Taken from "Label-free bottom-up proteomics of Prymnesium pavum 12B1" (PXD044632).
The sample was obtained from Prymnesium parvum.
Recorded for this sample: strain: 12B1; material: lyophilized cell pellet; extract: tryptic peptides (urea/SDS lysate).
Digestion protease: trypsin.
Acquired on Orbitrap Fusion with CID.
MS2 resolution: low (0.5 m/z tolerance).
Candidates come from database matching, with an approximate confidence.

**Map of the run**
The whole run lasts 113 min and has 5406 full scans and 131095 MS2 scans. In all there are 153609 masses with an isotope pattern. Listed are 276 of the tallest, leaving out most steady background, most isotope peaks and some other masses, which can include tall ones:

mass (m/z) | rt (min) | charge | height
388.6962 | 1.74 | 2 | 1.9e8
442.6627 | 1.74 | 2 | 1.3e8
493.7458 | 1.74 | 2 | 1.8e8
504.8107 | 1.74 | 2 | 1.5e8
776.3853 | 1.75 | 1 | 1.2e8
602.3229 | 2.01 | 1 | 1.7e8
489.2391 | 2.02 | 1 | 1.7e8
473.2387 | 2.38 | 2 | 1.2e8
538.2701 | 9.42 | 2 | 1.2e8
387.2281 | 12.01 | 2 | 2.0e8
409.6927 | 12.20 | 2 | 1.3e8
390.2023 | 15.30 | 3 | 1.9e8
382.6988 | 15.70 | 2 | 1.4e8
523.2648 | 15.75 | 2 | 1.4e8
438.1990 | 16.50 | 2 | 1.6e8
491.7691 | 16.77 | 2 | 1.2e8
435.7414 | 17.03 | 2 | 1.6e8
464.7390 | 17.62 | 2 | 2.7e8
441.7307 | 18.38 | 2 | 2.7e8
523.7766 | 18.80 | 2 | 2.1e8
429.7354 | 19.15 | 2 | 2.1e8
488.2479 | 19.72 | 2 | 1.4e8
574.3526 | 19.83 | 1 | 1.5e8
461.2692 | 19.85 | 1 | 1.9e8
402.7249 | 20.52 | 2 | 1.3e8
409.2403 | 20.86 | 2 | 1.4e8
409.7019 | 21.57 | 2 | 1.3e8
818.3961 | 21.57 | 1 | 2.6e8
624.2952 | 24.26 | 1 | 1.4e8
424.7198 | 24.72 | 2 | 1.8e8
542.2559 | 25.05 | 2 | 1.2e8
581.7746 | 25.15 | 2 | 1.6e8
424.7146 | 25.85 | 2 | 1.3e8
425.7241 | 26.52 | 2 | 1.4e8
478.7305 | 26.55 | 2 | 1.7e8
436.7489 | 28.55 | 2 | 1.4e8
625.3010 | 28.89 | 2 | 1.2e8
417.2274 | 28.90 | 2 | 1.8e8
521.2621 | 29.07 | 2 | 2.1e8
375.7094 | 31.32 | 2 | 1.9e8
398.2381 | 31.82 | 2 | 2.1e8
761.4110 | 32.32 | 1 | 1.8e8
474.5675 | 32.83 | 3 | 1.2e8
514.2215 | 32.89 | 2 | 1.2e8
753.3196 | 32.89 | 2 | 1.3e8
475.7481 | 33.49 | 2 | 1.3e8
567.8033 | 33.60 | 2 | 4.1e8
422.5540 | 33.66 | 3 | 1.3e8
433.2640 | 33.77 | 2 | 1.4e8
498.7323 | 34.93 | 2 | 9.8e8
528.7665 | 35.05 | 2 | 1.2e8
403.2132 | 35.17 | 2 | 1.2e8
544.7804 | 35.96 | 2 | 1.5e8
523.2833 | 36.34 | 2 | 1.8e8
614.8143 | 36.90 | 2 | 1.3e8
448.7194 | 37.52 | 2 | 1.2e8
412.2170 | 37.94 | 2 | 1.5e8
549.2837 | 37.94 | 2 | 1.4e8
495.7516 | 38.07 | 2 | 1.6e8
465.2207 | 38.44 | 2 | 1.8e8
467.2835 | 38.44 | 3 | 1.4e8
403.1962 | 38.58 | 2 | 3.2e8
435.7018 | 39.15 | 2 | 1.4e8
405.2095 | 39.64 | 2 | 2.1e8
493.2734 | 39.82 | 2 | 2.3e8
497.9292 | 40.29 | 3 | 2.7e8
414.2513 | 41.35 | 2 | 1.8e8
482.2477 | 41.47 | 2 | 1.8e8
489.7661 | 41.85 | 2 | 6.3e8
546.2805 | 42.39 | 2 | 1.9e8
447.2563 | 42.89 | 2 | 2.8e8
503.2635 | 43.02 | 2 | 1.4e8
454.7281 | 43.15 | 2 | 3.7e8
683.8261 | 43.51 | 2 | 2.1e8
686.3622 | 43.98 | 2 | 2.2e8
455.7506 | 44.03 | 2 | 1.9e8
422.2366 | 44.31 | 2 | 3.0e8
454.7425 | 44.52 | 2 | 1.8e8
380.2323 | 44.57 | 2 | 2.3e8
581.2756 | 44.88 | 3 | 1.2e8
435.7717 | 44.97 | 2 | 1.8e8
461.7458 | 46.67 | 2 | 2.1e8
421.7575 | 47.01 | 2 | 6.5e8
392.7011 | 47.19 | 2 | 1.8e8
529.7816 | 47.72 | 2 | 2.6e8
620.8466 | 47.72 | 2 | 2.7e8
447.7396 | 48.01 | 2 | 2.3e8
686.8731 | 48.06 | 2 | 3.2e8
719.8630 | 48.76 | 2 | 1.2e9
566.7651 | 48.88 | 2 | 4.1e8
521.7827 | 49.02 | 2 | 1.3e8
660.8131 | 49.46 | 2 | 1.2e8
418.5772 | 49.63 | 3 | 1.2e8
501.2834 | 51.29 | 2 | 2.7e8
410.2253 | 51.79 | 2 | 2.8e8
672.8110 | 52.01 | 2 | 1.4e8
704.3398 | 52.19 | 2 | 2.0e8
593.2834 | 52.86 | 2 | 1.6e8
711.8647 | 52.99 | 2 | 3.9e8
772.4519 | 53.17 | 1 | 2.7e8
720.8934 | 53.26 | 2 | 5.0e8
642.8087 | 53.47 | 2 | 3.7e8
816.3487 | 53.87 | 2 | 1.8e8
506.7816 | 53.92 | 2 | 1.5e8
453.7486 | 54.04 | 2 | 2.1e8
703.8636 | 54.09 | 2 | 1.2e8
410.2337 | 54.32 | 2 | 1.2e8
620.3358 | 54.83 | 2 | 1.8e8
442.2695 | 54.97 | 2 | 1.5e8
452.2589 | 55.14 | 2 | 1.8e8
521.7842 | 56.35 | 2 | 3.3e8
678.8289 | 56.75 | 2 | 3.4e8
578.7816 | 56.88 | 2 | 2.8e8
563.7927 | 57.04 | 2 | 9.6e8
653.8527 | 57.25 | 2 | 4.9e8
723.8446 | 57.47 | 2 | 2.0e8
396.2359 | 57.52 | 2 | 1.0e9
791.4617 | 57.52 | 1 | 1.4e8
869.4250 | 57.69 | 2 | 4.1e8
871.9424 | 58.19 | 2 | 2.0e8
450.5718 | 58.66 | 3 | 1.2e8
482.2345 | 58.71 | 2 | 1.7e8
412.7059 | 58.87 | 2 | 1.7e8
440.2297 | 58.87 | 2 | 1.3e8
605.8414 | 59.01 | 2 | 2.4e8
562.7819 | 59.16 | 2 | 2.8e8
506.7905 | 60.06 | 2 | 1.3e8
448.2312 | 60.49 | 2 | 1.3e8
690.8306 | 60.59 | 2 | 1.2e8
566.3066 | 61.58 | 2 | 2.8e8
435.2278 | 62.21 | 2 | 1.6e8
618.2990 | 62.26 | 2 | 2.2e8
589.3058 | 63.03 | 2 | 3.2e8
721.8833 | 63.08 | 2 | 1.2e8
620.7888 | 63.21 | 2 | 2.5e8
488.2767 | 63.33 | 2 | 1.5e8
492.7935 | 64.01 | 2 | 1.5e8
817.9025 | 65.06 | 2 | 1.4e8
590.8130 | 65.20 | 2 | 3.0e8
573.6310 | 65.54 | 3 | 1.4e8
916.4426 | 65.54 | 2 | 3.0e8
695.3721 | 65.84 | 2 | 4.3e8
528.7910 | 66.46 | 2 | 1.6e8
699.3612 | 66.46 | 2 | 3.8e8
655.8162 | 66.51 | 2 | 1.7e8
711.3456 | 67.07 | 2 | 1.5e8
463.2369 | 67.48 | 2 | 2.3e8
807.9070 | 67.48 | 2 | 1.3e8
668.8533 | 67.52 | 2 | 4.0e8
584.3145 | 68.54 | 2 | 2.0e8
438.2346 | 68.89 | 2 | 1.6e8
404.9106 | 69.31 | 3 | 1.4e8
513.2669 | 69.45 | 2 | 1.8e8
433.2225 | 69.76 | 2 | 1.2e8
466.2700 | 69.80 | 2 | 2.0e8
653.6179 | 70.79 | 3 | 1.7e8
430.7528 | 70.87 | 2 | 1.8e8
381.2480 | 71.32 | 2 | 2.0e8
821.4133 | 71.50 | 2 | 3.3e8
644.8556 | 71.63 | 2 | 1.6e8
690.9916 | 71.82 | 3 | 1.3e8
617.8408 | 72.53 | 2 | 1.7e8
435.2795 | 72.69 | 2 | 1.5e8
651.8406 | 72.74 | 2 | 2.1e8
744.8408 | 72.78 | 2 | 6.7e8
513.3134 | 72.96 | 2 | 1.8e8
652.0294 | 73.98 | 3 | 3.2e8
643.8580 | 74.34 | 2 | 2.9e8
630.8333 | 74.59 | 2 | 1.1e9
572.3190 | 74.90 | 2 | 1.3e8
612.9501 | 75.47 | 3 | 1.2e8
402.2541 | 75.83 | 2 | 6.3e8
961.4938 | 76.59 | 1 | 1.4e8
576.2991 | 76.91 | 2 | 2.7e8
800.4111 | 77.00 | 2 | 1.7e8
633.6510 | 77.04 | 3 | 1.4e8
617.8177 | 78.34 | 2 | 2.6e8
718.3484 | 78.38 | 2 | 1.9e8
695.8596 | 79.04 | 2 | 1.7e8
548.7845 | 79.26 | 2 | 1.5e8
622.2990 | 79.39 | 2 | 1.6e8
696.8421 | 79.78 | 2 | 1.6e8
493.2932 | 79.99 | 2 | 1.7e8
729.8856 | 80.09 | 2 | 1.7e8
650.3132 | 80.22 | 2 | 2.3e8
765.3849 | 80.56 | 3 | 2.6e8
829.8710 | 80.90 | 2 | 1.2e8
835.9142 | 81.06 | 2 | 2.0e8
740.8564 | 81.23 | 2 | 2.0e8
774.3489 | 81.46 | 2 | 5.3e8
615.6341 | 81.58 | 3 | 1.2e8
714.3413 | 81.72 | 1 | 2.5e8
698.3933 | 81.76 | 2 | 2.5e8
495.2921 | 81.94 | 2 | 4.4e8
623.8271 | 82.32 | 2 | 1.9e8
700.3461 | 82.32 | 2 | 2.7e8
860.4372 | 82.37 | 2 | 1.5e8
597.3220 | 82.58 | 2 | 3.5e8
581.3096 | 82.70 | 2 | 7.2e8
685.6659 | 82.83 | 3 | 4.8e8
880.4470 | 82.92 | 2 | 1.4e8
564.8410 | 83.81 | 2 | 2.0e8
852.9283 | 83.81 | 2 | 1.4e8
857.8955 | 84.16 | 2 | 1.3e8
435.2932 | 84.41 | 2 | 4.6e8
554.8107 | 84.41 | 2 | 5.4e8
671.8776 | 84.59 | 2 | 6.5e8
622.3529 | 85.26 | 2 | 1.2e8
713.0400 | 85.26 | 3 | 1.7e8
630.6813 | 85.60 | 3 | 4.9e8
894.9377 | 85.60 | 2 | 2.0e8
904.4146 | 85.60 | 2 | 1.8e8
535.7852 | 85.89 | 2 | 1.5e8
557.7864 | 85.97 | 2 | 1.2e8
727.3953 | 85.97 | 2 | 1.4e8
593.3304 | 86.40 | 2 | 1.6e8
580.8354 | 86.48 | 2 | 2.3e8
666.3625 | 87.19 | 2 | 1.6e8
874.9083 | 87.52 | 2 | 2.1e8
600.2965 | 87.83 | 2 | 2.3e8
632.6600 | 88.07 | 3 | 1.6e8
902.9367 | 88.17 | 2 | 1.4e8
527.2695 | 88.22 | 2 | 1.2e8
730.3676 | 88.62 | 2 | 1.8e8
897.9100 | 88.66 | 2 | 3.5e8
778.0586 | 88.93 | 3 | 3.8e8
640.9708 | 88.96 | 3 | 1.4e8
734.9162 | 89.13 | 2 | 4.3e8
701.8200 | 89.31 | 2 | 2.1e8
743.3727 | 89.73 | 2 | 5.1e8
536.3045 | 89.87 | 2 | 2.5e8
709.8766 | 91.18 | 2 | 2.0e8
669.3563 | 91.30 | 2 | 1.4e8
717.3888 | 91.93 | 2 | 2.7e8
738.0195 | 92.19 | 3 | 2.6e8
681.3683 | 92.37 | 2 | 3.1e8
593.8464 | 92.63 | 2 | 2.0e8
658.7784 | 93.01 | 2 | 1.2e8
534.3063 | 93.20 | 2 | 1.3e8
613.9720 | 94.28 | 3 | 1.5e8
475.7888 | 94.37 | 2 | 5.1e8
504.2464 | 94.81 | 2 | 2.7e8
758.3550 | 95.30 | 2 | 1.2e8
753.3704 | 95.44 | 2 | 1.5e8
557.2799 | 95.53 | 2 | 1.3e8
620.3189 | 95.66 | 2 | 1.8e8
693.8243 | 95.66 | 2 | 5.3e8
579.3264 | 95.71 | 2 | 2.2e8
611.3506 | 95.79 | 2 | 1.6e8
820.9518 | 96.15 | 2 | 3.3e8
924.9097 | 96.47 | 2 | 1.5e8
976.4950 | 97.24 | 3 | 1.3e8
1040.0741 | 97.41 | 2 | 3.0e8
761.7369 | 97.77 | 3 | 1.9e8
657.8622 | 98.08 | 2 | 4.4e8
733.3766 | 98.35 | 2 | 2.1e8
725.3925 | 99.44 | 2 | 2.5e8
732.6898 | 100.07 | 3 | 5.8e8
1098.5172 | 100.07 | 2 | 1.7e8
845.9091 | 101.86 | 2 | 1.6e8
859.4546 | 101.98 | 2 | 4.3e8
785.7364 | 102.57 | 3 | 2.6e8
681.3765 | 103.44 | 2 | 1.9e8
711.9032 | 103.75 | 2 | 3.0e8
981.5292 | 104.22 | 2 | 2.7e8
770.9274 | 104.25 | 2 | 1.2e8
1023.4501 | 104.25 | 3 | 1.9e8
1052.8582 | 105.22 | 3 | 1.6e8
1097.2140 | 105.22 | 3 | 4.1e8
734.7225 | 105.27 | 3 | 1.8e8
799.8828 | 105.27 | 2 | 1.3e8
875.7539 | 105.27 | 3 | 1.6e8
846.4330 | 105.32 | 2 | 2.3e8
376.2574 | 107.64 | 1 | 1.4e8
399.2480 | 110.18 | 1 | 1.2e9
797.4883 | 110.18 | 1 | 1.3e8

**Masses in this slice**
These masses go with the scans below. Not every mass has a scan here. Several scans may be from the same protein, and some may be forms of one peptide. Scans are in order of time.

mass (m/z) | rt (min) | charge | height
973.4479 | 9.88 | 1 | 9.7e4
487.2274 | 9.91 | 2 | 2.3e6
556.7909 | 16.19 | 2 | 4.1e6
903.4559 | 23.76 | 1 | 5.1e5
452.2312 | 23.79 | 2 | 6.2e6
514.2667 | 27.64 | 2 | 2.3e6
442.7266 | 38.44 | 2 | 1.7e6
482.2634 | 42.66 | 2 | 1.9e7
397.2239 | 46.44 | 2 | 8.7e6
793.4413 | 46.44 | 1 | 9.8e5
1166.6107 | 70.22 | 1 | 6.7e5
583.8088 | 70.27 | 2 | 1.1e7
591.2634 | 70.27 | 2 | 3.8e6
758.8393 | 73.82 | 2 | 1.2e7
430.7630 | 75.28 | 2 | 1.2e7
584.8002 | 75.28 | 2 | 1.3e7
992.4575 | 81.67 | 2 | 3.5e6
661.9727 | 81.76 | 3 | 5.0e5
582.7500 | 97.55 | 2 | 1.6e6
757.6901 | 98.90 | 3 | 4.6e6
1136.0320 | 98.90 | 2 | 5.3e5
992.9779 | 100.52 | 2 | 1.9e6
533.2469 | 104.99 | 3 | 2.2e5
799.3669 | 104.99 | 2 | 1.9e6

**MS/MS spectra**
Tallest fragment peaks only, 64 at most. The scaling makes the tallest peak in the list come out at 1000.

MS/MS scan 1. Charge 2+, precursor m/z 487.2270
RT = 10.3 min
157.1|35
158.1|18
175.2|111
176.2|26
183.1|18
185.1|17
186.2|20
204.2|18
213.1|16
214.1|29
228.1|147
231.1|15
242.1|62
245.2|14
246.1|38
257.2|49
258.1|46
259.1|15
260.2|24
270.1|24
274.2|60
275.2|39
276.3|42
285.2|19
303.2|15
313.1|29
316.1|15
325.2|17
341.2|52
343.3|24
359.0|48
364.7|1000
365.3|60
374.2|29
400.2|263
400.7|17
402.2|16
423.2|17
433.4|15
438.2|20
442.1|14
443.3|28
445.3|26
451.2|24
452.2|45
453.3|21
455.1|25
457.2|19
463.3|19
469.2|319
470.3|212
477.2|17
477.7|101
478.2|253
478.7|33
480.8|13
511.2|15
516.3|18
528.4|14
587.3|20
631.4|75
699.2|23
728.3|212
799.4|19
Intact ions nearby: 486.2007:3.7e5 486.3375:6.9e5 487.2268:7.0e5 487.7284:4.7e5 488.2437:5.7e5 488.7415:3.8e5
Rank 1: SSAPPAC[Carbamidomethyl]AGR (firm)
Annotated peaks: 364.7 y7^2+ | 400.2 y8^2+ | 478.2 prec-H2O^2+ | 728.3 y7 | 228.1 b3-H2O | 175.2 y1 or b2 | 631.4 y6 | 246.1 b3 | 445.3 y4-H2O | 343.3 b4

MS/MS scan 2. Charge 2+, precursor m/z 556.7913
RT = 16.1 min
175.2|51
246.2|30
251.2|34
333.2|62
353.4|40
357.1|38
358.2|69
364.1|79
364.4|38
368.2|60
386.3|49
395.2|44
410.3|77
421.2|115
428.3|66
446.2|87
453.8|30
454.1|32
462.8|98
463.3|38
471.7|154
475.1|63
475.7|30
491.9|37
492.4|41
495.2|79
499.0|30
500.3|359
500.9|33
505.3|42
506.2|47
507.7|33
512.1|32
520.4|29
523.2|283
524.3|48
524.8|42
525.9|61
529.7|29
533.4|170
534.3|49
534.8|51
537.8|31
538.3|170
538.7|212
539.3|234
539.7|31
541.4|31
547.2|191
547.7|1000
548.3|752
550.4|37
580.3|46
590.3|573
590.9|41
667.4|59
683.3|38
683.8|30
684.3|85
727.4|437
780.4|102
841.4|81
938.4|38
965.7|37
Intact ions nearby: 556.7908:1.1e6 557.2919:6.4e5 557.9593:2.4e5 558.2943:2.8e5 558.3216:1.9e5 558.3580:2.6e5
Rank 1: IGTNHGSLSAR (firm)
Annotated peaks: 547.7 prec-H2O^2+ | 590.3 y6 | 727.4 y7 | 500.3 y10^2+ | 523.2 b5 | 533.4 y5 | 471.7 y9^2+ | 421.2 y8^2+ | 780.4 b8 | 462.8 y9-H2O^2+ | 446.2 y4 | 841.4 y8 | 495.2 a5 | 358.2 a4 | 428.3 y4-H2O | 333.2 y3 | 368.2 b4-H2O | 667.4 b7 | 175.2 y1 | 386.3 b4 | 534.3 y5 13C | 524.3 b5 13C | 506.2 b5-NH3 | 580.3 b6 | 505.3 b5-H2O | 938.4 b10 | 246.2 y2

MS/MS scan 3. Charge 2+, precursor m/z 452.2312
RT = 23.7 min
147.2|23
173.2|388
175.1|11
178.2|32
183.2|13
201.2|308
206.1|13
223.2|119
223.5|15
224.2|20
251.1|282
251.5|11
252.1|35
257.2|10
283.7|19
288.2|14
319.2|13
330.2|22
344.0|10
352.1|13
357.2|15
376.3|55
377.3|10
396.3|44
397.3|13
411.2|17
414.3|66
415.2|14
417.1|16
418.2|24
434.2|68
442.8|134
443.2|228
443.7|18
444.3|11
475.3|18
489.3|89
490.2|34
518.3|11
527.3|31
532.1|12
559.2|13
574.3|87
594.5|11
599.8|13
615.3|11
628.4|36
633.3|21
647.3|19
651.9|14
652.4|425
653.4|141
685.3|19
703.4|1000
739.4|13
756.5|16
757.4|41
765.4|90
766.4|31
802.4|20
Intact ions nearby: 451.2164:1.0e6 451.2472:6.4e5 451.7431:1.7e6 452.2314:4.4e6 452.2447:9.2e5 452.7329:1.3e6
Rank 1: TVEC[Carbamidomethyl]GPIK (firm)
Annotated peaks: 703.4 y6 | 173.2 a2 | 201.2 b2 | 443.2 prec-H2O^2+ | 574.3 y5 | 414.3 y4 | 396.3 y4-H2O | 757.4 b7 | 490.2 b4 | 147.2 y1 | 330.2 b3 | 802.4 y7 | 415.2 y4 13C

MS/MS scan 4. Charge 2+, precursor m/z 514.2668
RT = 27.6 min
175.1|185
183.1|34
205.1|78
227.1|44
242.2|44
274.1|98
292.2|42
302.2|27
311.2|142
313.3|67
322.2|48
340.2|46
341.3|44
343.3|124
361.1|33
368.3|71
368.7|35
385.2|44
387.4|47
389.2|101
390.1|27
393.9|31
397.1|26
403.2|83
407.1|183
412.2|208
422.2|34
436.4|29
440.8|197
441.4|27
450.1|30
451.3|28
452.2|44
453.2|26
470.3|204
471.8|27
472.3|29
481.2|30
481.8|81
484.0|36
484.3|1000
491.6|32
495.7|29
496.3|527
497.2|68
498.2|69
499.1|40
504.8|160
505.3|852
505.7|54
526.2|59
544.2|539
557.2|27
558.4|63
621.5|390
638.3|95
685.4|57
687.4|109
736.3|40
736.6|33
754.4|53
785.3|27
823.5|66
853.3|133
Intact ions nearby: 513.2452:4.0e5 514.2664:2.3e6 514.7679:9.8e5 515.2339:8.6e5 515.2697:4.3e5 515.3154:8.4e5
Rank 1: FGSDHPIVR (firm)
Annotated peaks: 484.3 y4 | 505.3 prec-H2O^2+ | 544.2 b5 | 621.5 y5 | 412.2 y7^2+ | 440.8 y8^2+ | 175.1 y1 | 407.1 b4 | 311.2 y5^2+ | 853.3 b8 | 389.2 b4-H2O | 274.1 y2 or b3-H2O | 403.2 y7-H2O^2+ | 205.1 b2 | 823.5 y7 | 526.2 b5-H2O | 754.4 b7 | 387.4 y3 | 292.2 b3 | 390.1 b4-H2O 13C

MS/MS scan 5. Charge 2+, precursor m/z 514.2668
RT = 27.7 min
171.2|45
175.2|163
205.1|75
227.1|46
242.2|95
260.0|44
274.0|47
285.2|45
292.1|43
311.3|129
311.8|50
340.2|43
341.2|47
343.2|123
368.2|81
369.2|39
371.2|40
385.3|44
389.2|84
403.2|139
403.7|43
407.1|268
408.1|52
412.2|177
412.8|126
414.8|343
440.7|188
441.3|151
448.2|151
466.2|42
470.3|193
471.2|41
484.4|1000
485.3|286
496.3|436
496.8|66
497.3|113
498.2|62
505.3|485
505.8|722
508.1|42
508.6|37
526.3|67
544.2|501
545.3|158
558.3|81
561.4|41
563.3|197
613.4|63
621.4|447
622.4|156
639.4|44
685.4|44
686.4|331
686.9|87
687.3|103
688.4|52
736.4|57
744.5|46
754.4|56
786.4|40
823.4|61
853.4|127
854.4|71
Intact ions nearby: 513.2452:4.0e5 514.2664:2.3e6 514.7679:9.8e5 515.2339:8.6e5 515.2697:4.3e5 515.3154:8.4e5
Same precursor as scan 4 and at about the same time. Recurring here: that scan's b8, y1, y4, y5, y5^2+, y7, y7^2+ and y8^2+.
Rank 1: FGSDHPIVR (firm)
Annotated peaks: 484.4 y4 | 544.2 b5 | 505.3 prec-H2O^2+ | 621.4 y5 | 485.3 y4 13C | 407.1 b4 | 440.7 y8^2+ | 412.2 y7^2+ | 175.2 y1 | 545.3 b5 13C | 622.4 y5 13C | 311.3 y5^2+ | 853.4 b8 | 389.2 b4-H2O | 205.1 b2 | 854.4 b8 13C | 526.3 b5-H2O | 823.4 y7 | 754.4 b7 | 408.1 b4 13C | 292.1 b3

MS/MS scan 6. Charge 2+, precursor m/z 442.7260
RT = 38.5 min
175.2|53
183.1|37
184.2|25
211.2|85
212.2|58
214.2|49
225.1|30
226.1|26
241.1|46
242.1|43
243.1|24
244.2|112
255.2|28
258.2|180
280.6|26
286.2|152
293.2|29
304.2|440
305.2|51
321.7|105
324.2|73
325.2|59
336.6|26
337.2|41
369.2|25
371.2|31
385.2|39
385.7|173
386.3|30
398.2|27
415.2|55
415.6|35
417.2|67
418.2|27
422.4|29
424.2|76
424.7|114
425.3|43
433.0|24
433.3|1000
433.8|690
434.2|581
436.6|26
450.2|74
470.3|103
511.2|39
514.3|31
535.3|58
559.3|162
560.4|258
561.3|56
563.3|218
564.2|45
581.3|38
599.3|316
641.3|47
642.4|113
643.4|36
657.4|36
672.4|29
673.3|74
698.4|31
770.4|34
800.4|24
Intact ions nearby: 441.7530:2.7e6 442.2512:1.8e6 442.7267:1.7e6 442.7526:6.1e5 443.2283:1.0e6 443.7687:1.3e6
Rank 1: WVEPEPK (tentative)
Annotated peaks: 433.3 prec-H2O^2+ | 599.3 y5 | 258.2 a2 | 286.2 b2 | 244.2 y2 | 470.3 y4 | 415.2 b3 | 641.3 b5 | 581.3 y5-H2O | 698.4 y6

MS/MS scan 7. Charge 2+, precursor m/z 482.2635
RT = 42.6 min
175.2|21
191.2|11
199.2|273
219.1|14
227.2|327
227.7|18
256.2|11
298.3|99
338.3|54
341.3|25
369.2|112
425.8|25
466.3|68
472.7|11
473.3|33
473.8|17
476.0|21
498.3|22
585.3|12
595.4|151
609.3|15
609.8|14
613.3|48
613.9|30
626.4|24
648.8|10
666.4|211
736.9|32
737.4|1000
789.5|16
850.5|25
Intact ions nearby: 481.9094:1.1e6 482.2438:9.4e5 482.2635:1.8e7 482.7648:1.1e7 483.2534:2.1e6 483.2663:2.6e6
Rank 1: LLAAEQYR (firm)
Annotated peaks: 737.4 y6 | 227.2 b2 | 199.2 a2 | 666.4 y5 | 595.4 y4 | 369.2 b4 | 298.3 b3 | 466.3 y3 | 338.3 y2 | 473.3 prec-H2O^2+ | 341.3 a4 | 850.5 y7 | 425.8 y7^2+ | 626.4 b6 | 498.3 b5 | 175.2 y1 | 789.5 b7

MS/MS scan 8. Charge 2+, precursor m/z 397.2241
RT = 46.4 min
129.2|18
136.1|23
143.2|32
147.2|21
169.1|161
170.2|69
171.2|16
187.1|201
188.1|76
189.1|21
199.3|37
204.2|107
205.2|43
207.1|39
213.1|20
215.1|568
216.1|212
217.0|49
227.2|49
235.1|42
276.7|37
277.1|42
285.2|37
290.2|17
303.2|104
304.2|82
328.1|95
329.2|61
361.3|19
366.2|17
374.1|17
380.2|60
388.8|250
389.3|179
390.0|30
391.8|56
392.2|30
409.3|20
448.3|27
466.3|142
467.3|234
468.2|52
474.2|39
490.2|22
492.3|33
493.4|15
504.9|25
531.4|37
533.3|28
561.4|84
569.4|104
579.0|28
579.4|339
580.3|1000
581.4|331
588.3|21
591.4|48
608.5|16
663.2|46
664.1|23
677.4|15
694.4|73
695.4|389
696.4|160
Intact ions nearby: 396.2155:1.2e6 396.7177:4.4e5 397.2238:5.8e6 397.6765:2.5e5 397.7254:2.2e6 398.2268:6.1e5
Rank 1: VDLYVGK (good)
Annotated peaks: 215.1 b2 | 579.4 y5 | 187.1 a2 or y2-NH3 | 466.3 y4 | 204.2 y2 | 303.2 y3 | 328.1 b3 | 561.4 y5-H2O | 694.4 y6 | 285.2 y3-H2O | 448.3 y4-H2O | 136.1 imm. Y | 147.2 y1

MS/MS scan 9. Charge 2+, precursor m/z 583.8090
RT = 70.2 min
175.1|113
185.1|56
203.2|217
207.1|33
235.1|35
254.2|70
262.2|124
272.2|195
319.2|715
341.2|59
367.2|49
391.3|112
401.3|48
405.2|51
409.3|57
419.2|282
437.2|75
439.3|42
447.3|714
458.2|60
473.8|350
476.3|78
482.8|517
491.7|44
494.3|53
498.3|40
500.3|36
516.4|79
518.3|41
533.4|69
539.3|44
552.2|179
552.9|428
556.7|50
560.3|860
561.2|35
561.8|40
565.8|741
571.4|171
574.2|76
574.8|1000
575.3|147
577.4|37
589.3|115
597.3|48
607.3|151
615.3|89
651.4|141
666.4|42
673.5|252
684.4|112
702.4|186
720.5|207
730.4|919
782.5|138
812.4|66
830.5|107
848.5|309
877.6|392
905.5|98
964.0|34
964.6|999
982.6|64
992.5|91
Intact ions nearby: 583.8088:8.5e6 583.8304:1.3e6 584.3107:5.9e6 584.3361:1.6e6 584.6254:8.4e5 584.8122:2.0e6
Rank 1: TTSFGLLQGSR (firm)
Annotated peaks: 574.8 prec-H2O^2+ | 964.6 y9 | 730.4 y7 | 560.3 y5 | 319.2 y3 | 447.3 y4 | 482.8 y9^2+ | 877.6 y8 | 848.5 b8 | 419.2 b4-H2O | 673.5 y6 | 203.2 b2 | 720.5 b7 | 272.2 b3-H2O | 702.4 b7-H2O | 607.3 b6 | 262.2 y2 or a3 | 589.3 b6-H2O | 175.1 a2 or y1 | 830.5 b8-H2O | 905.5 b9 | 992.5 b10 | 476.3 b5-H2O | 437.2 b4 | 533.4 y10^2+ | 409.3 a4 | 185.1 b2-H2O | 494.3 b5 | 439.3 y8^2+ | 561.2 y5 13C

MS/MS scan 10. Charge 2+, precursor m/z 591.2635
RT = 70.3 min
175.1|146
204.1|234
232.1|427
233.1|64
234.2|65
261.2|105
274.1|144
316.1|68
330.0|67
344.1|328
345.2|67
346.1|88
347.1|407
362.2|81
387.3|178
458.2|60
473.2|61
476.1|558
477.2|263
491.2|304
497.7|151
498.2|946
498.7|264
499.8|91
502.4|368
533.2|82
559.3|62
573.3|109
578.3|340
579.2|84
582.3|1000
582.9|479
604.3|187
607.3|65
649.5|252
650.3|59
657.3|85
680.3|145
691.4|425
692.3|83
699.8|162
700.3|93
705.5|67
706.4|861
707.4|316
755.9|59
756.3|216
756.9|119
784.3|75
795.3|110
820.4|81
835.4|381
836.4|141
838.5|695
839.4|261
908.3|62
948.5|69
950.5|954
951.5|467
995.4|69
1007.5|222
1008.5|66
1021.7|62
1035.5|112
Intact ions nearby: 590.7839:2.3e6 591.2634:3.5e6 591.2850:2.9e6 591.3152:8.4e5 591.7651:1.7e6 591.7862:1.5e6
Rank 1: C[Carbamidomethyl]ADEGFDLVR (firm)
Annotated peaks: 582.3 prec-H2O^2+ | 950.5 y8 | 706.4 y6 | 476.1 b4 | 951.5 y8 13C | 232.1 b2 | 347.1 b3 | 835.4 y7 | 502.4 y4 | 707.4 y6 13C | 649.5 y5 | 204.1 a2 | 1007.5 b9 | 387.3 y3 | 175.1 y1 | 680.3 b6 | 274.1 y2 | 836.4 y7 13C | 795.3 b7 | 533.2 b5 | 1008.5 b9 13C | 908.3 b8 | 1021.7 y9 | 458.2 b4-H2O | 650.3 y5 13C

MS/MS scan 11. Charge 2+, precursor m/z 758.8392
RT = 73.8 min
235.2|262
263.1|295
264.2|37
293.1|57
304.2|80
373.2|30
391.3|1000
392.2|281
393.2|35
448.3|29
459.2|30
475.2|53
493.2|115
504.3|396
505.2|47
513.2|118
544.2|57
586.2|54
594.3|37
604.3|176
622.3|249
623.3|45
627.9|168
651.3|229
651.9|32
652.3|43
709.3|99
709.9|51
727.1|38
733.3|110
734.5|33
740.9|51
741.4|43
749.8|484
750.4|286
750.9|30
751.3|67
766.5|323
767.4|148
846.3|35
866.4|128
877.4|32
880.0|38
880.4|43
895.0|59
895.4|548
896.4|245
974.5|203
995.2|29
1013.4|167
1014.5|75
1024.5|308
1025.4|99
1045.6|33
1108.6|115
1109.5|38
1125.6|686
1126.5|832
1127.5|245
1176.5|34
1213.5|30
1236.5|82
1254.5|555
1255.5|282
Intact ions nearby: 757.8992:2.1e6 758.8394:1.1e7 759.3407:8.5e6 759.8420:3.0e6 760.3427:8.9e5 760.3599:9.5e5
Rank 1: VYETEEDFISER (firm)
Annotated peaks: 391.3 y3 | 1126.5 b9 | 1125.6 y9 | 1254.5 y10 | 895.4 y7 | 749.8 prec-H2O^2+ | 504.3 y4 | 766.5 y6 | 1024.5 y8 | 263.1 b2 | 1255.5 y10 13C | 392.2 b3 | 235.2 a2 | 622.3 b5 | 1127.5 b9 13C | 896.4 y7 13C | 651.3 y5 | 604.3 b5-H2O | 627.9 y10^2+ | 1013.4 b8 | 767.4 y6 13C | 866.4 b7 | 1108.6 b9-H2O or y9-NH3 | 493.2 b4 | 733.3 b6-H2O | 709.3 y11^2+ | 1025.4 y8 13C | 1236.5 y10-H2O | 304.2 y2 | 1014.5 b8 13C | 751.3 b6 | 475.2 b4-H2O | 505.2 y4 13C | 623.3 b5 13C | 594.3 a5 | 393.2 b3 13C | 734.5 b6-H2O 13C | 877.4 y7-H2O | 373.2 y3-H2O | 1213.5 b10 | 448.3 y7^2+

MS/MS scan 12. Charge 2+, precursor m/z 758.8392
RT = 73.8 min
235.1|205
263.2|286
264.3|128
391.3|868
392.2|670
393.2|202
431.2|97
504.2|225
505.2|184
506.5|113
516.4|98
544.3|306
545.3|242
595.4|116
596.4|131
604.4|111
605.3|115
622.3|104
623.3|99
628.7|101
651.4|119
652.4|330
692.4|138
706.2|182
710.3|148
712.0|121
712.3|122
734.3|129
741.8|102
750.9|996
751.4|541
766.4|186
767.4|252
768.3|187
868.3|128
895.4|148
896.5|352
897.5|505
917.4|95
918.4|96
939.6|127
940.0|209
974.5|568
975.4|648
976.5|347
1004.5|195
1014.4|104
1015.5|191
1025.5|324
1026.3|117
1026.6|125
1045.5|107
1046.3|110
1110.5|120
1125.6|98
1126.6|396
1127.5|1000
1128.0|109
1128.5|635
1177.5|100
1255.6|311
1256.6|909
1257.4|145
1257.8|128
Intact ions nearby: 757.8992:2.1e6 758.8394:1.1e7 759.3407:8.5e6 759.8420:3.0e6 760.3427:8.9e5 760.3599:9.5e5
Same precursor as scan 11 and at about the same time. The peaks in common include that scan's b6, b9, y3, y4, y5, y6, y7 and y9.
Rank 1: VYETEEDFISER (firm)
Annotated peaks: 391.3 y3 | 751.4 b6 | 1126.6 b9 | 263.2 b2 | 504.2 y4 | 235.1 a2 | 766.4 y6 | 895.4 y7 | 651.4 y5 | 604.4 b5-H2O | 622.3 b5 | 1125.6 y9

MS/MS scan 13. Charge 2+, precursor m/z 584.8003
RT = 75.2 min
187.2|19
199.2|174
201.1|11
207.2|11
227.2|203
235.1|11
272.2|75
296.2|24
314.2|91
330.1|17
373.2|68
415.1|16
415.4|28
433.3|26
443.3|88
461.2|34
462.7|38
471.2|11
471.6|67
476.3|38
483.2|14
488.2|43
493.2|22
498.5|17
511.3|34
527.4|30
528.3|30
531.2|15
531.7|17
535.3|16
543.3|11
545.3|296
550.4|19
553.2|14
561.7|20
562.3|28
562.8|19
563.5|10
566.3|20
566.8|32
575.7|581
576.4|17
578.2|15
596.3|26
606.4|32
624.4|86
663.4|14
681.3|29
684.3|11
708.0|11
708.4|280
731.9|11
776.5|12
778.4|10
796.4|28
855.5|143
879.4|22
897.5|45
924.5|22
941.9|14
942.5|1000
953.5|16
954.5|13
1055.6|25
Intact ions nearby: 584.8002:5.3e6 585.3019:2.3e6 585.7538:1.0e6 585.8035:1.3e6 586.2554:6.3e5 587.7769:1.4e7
Rank 1: ILSFYGDTPR (firm)
Annotated peaks: 942.5 y8 | 575.7 prec-H2O^2+ | 545.3 y5 | 708.4 y6 | 227.2 b2 | 199.2 a2 | 855.5 y7 | 314.2 b3 | 443.3 b4-H2O | 624.4 b5 | 272.2 y2 | 373.2 y3 | 471.6 y8^2+ | 897.5 b8 | 488.2 y4 | 462.7 y8-H2O^2+ | 461.2 b4 | 606.4 b5-H2O | 527.4 y5-H2O | 681.3 b6 | 796.4 b7 | 433.3 a4 | 596.3 a5 | 1055.6 y9 | 296.2 b3-H2O | 924.5 y8-H2O | 879.4 b8-H2O

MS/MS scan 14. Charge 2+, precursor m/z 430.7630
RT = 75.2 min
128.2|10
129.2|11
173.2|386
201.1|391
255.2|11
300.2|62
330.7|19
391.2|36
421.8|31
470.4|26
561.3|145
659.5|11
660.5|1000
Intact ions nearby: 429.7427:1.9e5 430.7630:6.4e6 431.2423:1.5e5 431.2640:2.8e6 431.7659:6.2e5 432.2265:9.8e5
Rank 1: TVVGLPFK (good)
Annotated peaks: 660.5 y6 | 201.1 b2 | 173.2 a2 | 561.3 y5 | 300.2 b3 | 391.2 y3 | 421.8 prec-H2O^2+ | 470.4 b5 | 129.2 y1-H2O

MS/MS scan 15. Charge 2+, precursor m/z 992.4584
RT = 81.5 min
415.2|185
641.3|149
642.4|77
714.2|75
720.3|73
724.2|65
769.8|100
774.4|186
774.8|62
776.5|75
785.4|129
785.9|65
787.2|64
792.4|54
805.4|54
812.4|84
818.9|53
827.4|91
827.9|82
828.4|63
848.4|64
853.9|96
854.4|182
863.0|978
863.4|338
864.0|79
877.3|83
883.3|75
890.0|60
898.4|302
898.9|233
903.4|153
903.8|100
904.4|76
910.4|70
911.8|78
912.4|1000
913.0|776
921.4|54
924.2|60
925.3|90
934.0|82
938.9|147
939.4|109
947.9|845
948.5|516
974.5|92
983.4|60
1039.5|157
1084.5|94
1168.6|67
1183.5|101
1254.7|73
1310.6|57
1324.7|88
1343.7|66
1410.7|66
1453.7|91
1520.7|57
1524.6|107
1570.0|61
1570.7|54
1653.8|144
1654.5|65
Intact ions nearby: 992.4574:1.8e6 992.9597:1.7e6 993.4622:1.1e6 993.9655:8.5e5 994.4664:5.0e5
Rank 1: WVEPEPKEEEAEAEAVAA (firm)
Annotated peaks: 912.4 b16^2+ | 863.0 b15^2+ | 947.9 b17^2+ | 415.2 b3 | 641.3 b5 | 1653.8 b14 | 785.4 y15^2+ | 1524.6 b13 | 827.4 b14^2+ | 1453.7 b12 | 1324.7 b11 | 776.5 y15-H2O^2+ | 720.3 b6-H2O | 1343.7 y13 | 848.4 b7-H2O | 983.4 prec-H2O^2+

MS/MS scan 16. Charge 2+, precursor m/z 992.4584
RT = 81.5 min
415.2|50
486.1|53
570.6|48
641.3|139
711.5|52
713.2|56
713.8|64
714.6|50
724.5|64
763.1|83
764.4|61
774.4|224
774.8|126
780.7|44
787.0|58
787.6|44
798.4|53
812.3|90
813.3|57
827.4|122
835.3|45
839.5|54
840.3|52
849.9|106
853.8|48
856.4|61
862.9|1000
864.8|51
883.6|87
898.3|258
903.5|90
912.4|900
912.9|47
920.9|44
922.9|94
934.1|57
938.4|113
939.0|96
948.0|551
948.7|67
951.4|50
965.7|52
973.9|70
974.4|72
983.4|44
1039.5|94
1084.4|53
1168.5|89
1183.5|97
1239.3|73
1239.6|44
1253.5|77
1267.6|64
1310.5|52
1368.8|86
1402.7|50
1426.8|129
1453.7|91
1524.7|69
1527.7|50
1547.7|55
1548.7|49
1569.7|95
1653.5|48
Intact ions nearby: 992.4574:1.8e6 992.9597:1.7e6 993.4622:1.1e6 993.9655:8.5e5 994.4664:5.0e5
Same precursor as scan 15 and at about the same time. The peaks in common include that scan's b5, b12, b13, b14, b14^2+, b15^2+, b16^2+ and b17^2+.
Rank 1: WVEPEPKEEEAEAEAVAA (firm)
Annotated peaks: 862.9 b15^2+ | 912.4 b16^2+ | 948.0 b17^2+ | 641.3 b5 | 827.4 b14^2+ | 849.9 y16^2+ | 939.0 b17-H2O^2+ | 1569.7 y15 | 1453.7 b12 | 763.1 b13^2+ | 1253.5 b10 | 1524.7 b13 | 713.2 y8-H2O | 415.2 b3 | 1653.5 b14

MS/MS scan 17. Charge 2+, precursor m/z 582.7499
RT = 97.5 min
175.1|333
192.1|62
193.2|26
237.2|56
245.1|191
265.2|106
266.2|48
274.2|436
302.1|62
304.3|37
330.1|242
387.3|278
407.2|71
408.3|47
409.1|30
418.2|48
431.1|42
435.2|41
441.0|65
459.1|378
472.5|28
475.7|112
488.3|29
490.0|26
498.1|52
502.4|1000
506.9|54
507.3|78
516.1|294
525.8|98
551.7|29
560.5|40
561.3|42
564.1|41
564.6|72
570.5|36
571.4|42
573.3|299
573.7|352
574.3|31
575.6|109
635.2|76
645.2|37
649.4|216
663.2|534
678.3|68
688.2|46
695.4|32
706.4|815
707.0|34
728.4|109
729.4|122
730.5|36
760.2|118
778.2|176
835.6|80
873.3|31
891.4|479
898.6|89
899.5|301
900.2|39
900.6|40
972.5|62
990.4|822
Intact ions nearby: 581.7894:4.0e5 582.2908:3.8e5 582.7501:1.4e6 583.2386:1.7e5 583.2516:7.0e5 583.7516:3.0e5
Against scan 10, the neutral mass is about 17.03 Da lighter. Recurring here: scan 10's y1, y2, y3, y4, y5, y6 and y7. Moved by the same mass: that scan's b3 to 330.1, b4 to 459.1, b5 to 516.1, b6 to 663.2, b7 to 778.2.
Rank 1: C[Pyro-carbamidomethyl]ADEGFDLVR (fair)
Annotated peaks: 502.4 y4 | 990.4 b9 | 706.4 y6 | 663.2 b6 | 891.4 b8 | 274.2 y2 | 459.1 b4 | 573.7 prec-H2O^2+ | 175.1 y1 | 516.1 b5 | 387.3 y3 | 330.1 b3 | 649.4 y5 | 778.2 b7 | 760.2 b7-H2O | 475.7 y8^2+ | 835.6 y7 | 441.0 b4-H2O | 972.5 b9-H2O | 302.1 a3 | 498.1 b5-H2O | 431.1 a4 | 645.2 b6-H2O | 873.3 b8-H2O

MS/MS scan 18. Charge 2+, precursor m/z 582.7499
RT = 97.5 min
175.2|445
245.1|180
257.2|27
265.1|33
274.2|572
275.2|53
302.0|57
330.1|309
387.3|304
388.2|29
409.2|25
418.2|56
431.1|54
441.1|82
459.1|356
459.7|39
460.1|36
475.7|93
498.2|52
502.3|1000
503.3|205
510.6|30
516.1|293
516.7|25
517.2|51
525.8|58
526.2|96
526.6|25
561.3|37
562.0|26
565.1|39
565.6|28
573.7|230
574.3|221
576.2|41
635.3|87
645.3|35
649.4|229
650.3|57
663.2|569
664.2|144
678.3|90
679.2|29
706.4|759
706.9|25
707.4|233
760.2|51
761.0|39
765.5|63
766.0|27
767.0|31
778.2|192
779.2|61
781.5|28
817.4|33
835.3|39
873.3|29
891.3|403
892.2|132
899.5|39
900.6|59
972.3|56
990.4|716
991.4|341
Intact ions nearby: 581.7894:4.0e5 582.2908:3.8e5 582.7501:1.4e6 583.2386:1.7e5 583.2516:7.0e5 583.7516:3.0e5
Relative to scan 10, the neutral mass is about 17.03 Da lighter. Shared peaks include scan 10's y1, y2, y3, y4, y5 and y6. Shifted by that mass: scan 10's b3 to 330.1, b4 to 459.1, b5 to 516.1, b6 to 663.2, b7 to 778.2.
Rank 1: C[Pyro-carbamidomethyl]ADEGFDLVR (fair)
Annotated peaks: 502.3 y4 | 706.4 y6 | 990.4 b9 | 274.2 y2 | 663.2 b6 | 175.2 y1 | 891.3 b8 | 459.1 b4 | 991.4 b9 13C | 330.1 b3 | 387.3 y3 | 516.1 b5 | 573.7 prec-H2O^2+ | 649.4 y5 | 503.3 y4 13C | 778.2 b7 | 664.2 b6 13C | 892.2 b8 13C | 475.7 y8^2+ | 635.3 a6 | 441.1 b4-H2O | 779.2 b7 13C | 650.3 y5 13C | 972.3 b9-H2O | 418.2 y7^2+ | 431.1 a4 | 498.2 b5-H2O | 760.2 b7-H2O | 817.4 y7-H2O | 388.2 y3 13C | 873.3 b8-H2O | 257.2 y2-NH3

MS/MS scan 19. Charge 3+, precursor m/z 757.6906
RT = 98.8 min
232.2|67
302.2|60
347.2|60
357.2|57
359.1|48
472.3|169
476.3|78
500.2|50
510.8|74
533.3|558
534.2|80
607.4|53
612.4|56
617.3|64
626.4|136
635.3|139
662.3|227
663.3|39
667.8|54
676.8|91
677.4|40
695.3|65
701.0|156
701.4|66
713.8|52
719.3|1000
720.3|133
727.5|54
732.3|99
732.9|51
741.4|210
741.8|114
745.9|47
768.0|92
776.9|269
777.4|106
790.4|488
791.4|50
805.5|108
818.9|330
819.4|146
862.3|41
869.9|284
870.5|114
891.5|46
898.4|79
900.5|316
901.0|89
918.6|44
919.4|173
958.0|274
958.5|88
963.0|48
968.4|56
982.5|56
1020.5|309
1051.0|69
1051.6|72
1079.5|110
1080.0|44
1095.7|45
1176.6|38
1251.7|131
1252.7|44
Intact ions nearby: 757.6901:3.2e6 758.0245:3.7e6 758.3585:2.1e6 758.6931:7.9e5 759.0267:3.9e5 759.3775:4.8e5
Rank 1: LGWDYPLHLGVTEAGEGEDGR (firm)
Annotated peaks: 719.3 y7 | 533.3 y5 | 790.4 y8 | 818.9 y16^2+ | 900.5 y17^2+ | 1020.5 b19^2+ or y10 | 869.9 b16^2+ | 958.0 y18^2+ | 776.9 b14^2+ | 662.3 y6 | 741.4 b13^2+ | 919.4 y9 | 472.3 b4 | 635.3 b5 | 626.4 b11^2+ | 720.3 y7 13C | 1251.7 b11 | 1079.5 y20^2+ | 805.5 b15^2+ | 732.3 b6 | 768.0 b14-H2O^2+ | 676.8 b12^2+ | 534.2 y5 13C | 898.4 b17^2+ | 476.3 y4 | 510.8 y10^2+ | 1051.0 y19^2+ | 232.2 y2 | 347.2 y3 | 357.2 b3 | 982.5 b8 | 607.4 a5 | 713.8 y14^2+ | 791.4 y8 13C | 963.0 b18^2+ | 891.5 y17-H2O^2+ | 1095.7 b9 | 1252.7 b11 13C | 663.3 y6 13C | 1176.6 y12

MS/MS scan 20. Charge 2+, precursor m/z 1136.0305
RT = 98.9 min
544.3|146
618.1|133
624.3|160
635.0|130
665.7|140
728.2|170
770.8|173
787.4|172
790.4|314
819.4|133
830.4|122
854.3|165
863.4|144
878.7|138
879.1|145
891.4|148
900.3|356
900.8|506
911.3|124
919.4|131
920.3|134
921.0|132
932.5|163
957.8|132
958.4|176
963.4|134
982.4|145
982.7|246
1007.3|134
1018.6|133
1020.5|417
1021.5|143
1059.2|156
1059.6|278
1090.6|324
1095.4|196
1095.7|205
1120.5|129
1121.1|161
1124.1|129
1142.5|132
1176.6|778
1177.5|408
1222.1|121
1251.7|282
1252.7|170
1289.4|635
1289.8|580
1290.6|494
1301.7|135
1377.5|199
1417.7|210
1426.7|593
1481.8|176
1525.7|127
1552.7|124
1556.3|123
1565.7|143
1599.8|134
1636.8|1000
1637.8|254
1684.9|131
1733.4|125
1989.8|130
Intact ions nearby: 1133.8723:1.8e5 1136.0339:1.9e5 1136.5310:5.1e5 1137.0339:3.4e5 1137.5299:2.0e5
The same neutral mass as scan 19, at another charge and at about the same time. Shared peaks include that scan's b8, b9, b11, y8, y9, y12 and y17^2+.
Rank 1: LGWDYPLHLGVTEAGEGEDGR (firm)
Annotated peaks: 1636.8 y16 | 1176.6 y12 | 1426.7 y14 | 1289.8 y13 | 900.8 y17^2+ | 1290.6 y13 13C | 1020.5 y10 | 1177.5 y12 13C | 790.4 y8 | 1251.7 b11 | 1637.8 y16 13C | 982.7 b8 | 1095.7 b9 | 1481.8 b13 | 1252.7 b11 13C | 1021.5 y10 13C | 919.4 y9 | 1552.7 b14

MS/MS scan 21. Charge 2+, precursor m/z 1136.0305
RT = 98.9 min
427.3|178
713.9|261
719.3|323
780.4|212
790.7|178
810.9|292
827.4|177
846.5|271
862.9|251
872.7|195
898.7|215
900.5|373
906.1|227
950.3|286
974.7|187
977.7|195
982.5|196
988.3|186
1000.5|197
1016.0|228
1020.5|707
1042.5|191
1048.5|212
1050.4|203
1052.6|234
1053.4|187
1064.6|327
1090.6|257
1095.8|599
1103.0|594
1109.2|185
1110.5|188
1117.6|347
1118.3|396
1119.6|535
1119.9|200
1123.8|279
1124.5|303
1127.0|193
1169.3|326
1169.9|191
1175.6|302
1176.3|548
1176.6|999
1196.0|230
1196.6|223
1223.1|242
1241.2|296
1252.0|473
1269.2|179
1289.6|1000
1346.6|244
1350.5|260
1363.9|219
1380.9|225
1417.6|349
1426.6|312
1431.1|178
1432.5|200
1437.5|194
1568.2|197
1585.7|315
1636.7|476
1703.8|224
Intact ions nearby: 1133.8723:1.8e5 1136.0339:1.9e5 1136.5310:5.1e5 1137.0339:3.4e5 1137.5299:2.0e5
The same precursor as scan 20 and at about the same time. Shared peaks include scan 20's b8, b9, y10, y12, y13, y14, y16 and y17^2+.
Rank 1: LGWDYPLHLGVTEAGEGEDGR (firm)
Annotated peaks: 1289.6 y13 | 1176.6 y12 | 1020.5 y10 | 1095.8 b9 | 1119.6 y11 | 1636.7 y16 | 900.5 y17^2+ | 719.3 y7 | 1426.6 y14 | 713.9 y14^2+ | 898.7 b17^2+ | 982.5 b8 | 1127.0 prec-H2O^2+ | 827.4 b7-H2O

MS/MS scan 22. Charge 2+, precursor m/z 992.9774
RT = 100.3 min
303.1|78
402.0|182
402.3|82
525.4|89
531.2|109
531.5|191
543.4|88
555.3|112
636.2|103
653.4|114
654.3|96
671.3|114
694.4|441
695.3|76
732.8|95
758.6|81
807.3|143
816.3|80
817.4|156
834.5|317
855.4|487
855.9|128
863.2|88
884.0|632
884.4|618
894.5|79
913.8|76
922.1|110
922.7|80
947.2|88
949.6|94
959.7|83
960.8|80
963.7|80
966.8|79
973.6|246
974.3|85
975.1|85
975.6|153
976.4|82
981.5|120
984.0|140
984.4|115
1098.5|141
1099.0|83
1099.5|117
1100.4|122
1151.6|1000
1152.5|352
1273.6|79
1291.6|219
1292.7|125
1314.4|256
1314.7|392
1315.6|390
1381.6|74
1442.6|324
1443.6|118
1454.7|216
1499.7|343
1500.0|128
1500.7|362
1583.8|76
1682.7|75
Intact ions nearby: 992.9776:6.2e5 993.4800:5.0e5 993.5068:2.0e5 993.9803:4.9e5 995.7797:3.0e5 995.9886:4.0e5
Rank 1: AFGPLGQYC[Carbamidomethyl]PSLYEVQR (firm)
Annotated peaks: 1151.6 y9 | 884.0 y15^2+ | 855.4 y14^2+ | 694.4 y5 | 1314.7 y10 | 1315.6 y10 13C | 1152.5 y9 13C | 1499.7 y12 | 1442.6 y11 | 834.5 b8 | 1291.6 b12 | 1454.7 b13 | 531.5 y4 | 402.0 y3 | 817.4 b8-NH3 | 807.3 y6 | 984.0 prec-H2O^2+ | 1292.7 b12 13C | 1443.6 y11 13C | 653.4 b7-H2O | 671.3 b7 | 525.4 b6-H2O | 543.4 b6 | 816.3 b8-H2O | 1273.6 b12-H2O | 894.5 y7 | 303.1 y2 | 1583.8 b14 | 695.3 y5 13C | 1682.7 b15

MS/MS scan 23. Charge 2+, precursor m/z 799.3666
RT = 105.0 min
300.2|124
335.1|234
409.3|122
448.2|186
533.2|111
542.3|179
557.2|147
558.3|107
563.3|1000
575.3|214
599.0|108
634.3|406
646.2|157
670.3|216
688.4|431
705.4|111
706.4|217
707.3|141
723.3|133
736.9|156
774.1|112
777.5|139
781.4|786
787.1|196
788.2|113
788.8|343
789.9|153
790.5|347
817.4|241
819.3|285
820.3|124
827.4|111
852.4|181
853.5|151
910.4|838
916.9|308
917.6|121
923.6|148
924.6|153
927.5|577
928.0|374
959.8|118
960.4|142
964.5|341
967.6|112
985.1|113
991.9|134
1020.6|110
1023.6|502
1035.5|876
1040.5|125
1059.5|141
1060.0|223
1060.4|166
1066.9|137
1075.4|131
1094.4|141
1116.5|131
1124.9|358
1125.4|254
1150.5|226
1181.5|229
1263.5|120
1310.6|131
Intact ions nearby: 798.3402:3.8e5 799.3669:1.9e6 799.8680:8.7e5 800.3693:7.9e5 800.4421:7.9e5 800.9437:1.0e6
Rank 1: GMVESAIEFADIC[Carbamidomethyl]R (firm)
Annotated peaks: 563.3 y4 | 1035.5 b10 | 910.4 y7 | 781.4 y6 | 1023.6 y8 | 688.4 b7 | 634.3 y5 | 790.5 prec-H2O^2+ | 964.5 b9 | 817.4 b8 | 335.1 y2 | 1181.5 y10 | 1150.5 b11 | 670.3 b7-H2O | 575.3 b6 | 448.2 y3 | 557.2 b6-H2O | 1094.4 y9 | 1310.6 y11 | 1263.5 b12 | 705.4 y12^2+

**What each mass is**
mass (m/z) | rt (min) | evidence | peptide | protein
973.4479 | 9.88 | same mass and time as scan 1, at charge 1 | SSAPPAC[Carbamidomethyl]AGR | 4-hydroxy-3-methylbut-2-en-1-yl diphosphate synthase (ferredoxin), chloroplastic (A0AB34K8B9)
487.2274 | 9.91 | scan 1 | SSAPPAC[Carbamidomethyl]AGR | 4-hydroxy-3-methylbut-2-en-1-yl diphosphate synthase (ferredoxin), chloroplastic (A0AB34K8B9)
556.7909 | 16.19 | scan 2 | IGTNHGSLSAR | 4-hydroxy-3-methylbut-2-en-1-yl diphosphate synthase (ferredoxin), chloroplastic (A0AB34K8B9)
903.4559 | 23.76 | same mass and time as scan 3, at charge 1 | TVEC[Carbamidomethyl]GPIK | 4-hydroxy-3-methylbut-2-en-1-yl diphosphate synthase (ferredoxin), chloroplastic (A0AB34K8B9)
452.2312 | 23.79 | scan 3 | TVEC[Carbamidomethyl]GPIK | 4-hydroxy-3-methylbut-2-en-1-yl diphosphate synthase (ferredoxin), chloroplastic (A0AB34K8B9)
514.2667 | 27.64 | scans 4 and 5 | FGSDHPIVR | 4-hydroxy-3-methylbut-2-en-1-yl diphosphate synthase (ferredoxin), chloroplastic (A0AB34K8B9)
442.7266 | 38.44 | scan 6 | WVEPEPK (only a guess) | 4-hydroxy-3-methylbut-2-en-1-yl diphosphate synthase (ferredoxin), chloroplastic (A0AB34K8B9), if the peptide is right
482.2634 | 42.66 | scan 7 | LLAAEQYR | 4-hydroxy-3-methylbut-2-en-1-yl diphosphate synthase (ferredoxin), chloroplastic (A0AB34K8B9)
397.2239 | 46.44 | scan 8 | VDLYVGK | 4-hydroxy-3-methylbut-2-en-1-yl diphosphate synthase (ferredoxin), chloroplastic (A0AB34K8B9)
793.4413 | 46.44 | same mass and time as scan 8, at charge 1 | VDLYVGK | 4-hydroxy-3-methylbut-2-en-1-yl diphosphate synthase (ferredoxin), chloroplastic (A0AB34K8B9)
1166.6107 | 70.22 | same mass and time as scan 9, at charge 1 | TTSFGLLQGSR | 4-hydroxy-3-methylbut-2-en-1-yl diphosphate synthase (ferredoxin), chloroplastic (A0AB34K8B9)
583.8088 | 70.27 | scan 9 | TTSFGLLQGSR | 4-hydroxy-3-methylbut-2-en-1-yl diphosphate synthase (ferredoxin), chloroplastic (A0AB34K8B9)
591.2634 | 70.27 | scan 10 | C[Carbamidomethyl]ADEGFDLVR | 4-hydroxy-3-methylbut-2-en-1-yl diphosphate synthase (ferredoxin), chloroplastic (A0AB34K8B9)
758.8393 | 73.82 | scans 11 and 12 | VYETEEDFISER | 4-hydroxy-3-methylbut-2-en-1-yl diphosphate synthase (ferredoxin), chloroplastic (A0AB34K8B9)
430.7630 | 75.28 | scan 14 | TVVGLPFK | 4-hydroxy-3-methylbut-2-en-1-yl diphosphate synthase (ferredoxin), chloroplastic (A0AB34K8B9)
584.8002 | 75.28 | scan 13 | ILSFYGDTPR | 4-hydroxy-3-methylbut-2-en-1-yl diphosphate synthase (ferredoxin), chloroplastic (A0AB34K8B9)
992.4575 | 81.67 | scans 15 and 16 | WVEPEPKEEEAEAEAVAA | 4-hydroxy-3-methylbut-2-en-1-yl diphosphate synthase (ferredoxin), chloroplastic (A0AB34K8B9)
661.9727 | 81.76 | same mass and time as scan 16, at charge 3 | WVEPEPKEEEAEAEAVAA | 4-hydroxy-3-methylbut-2-en-1-yl diphosphate synthase (ferredoxin), chloroplastic (A0AB34K8B9)
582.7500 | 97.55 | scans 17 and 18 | C[Pyro-carbamidomethyl]ADEGFDLVR (uncertain) | 4-hydroxy-3-methylbut-2-en-1-yl diphosphate synthase (ferredoxin), chloroplastic (A0AB34K8B9), if the peptide is right
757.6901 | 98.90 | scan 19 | LGWDYPLHLGVTEAGEGEDGR | 4-hydroxy-3-methylbut-2-en-1-yl diphosphate synthase (ferredoxin), chloroplastic (A0AB34K8B9)
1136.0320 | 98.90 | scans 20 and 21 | LGWDYPLHLGVTEAGEGEDGR | 4-hydroxy-3-methylbut-2-en-1-yl diphosphate synthase (ferredoxin), chloroplastic (A0AB34K8B9)
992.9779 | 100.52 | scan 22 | AFGPLGQYC[Carbamidomethyl]PSLYEVQR | 4-hydroxy-3-methylbut-2-en-1-yl diphosphate synthase (ferredoxin), chloroplastic (A0AB34K8B9)
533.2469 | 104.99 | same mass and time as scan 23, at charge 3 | GMVESAIEFADIC[Carbamidomethyl]R | 4-hydroxy-3-methylbut-2-en-1-yl diphosphate synthase (ferredoxin), chloroplastic (A0AB34K8B9)
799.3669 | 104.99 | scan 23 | GMVESAIEFADIC[Carbamidomethyl]R | 4-hydroxy-3-methylbut-2-en-1-yl diphosphate synthase (ferredoxin), chloroplastic (A0AB34K8B9)

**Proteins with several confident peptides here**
- Scans 1, 2, 3, 4, 5, 7, 8, 9, 10, 11, 12, 13, 14, 15, 16, 19, 20, 21, 22 and 23: 15 peptides of 4-hydroxy-3-methylbut-2-en-1-yl diphosphate synthase (ferredoxin), chloroplastic (AB1Y20_000361, A0AB34K8B9). These scans cover residues 59-75, 80-96, 117-126, 193-204, 227-261, 286-314, 433-440, 501-510, 616-626, 694-700 and 726-743 of its 743 residues. Scans 6, 17 and 18 may belong here too.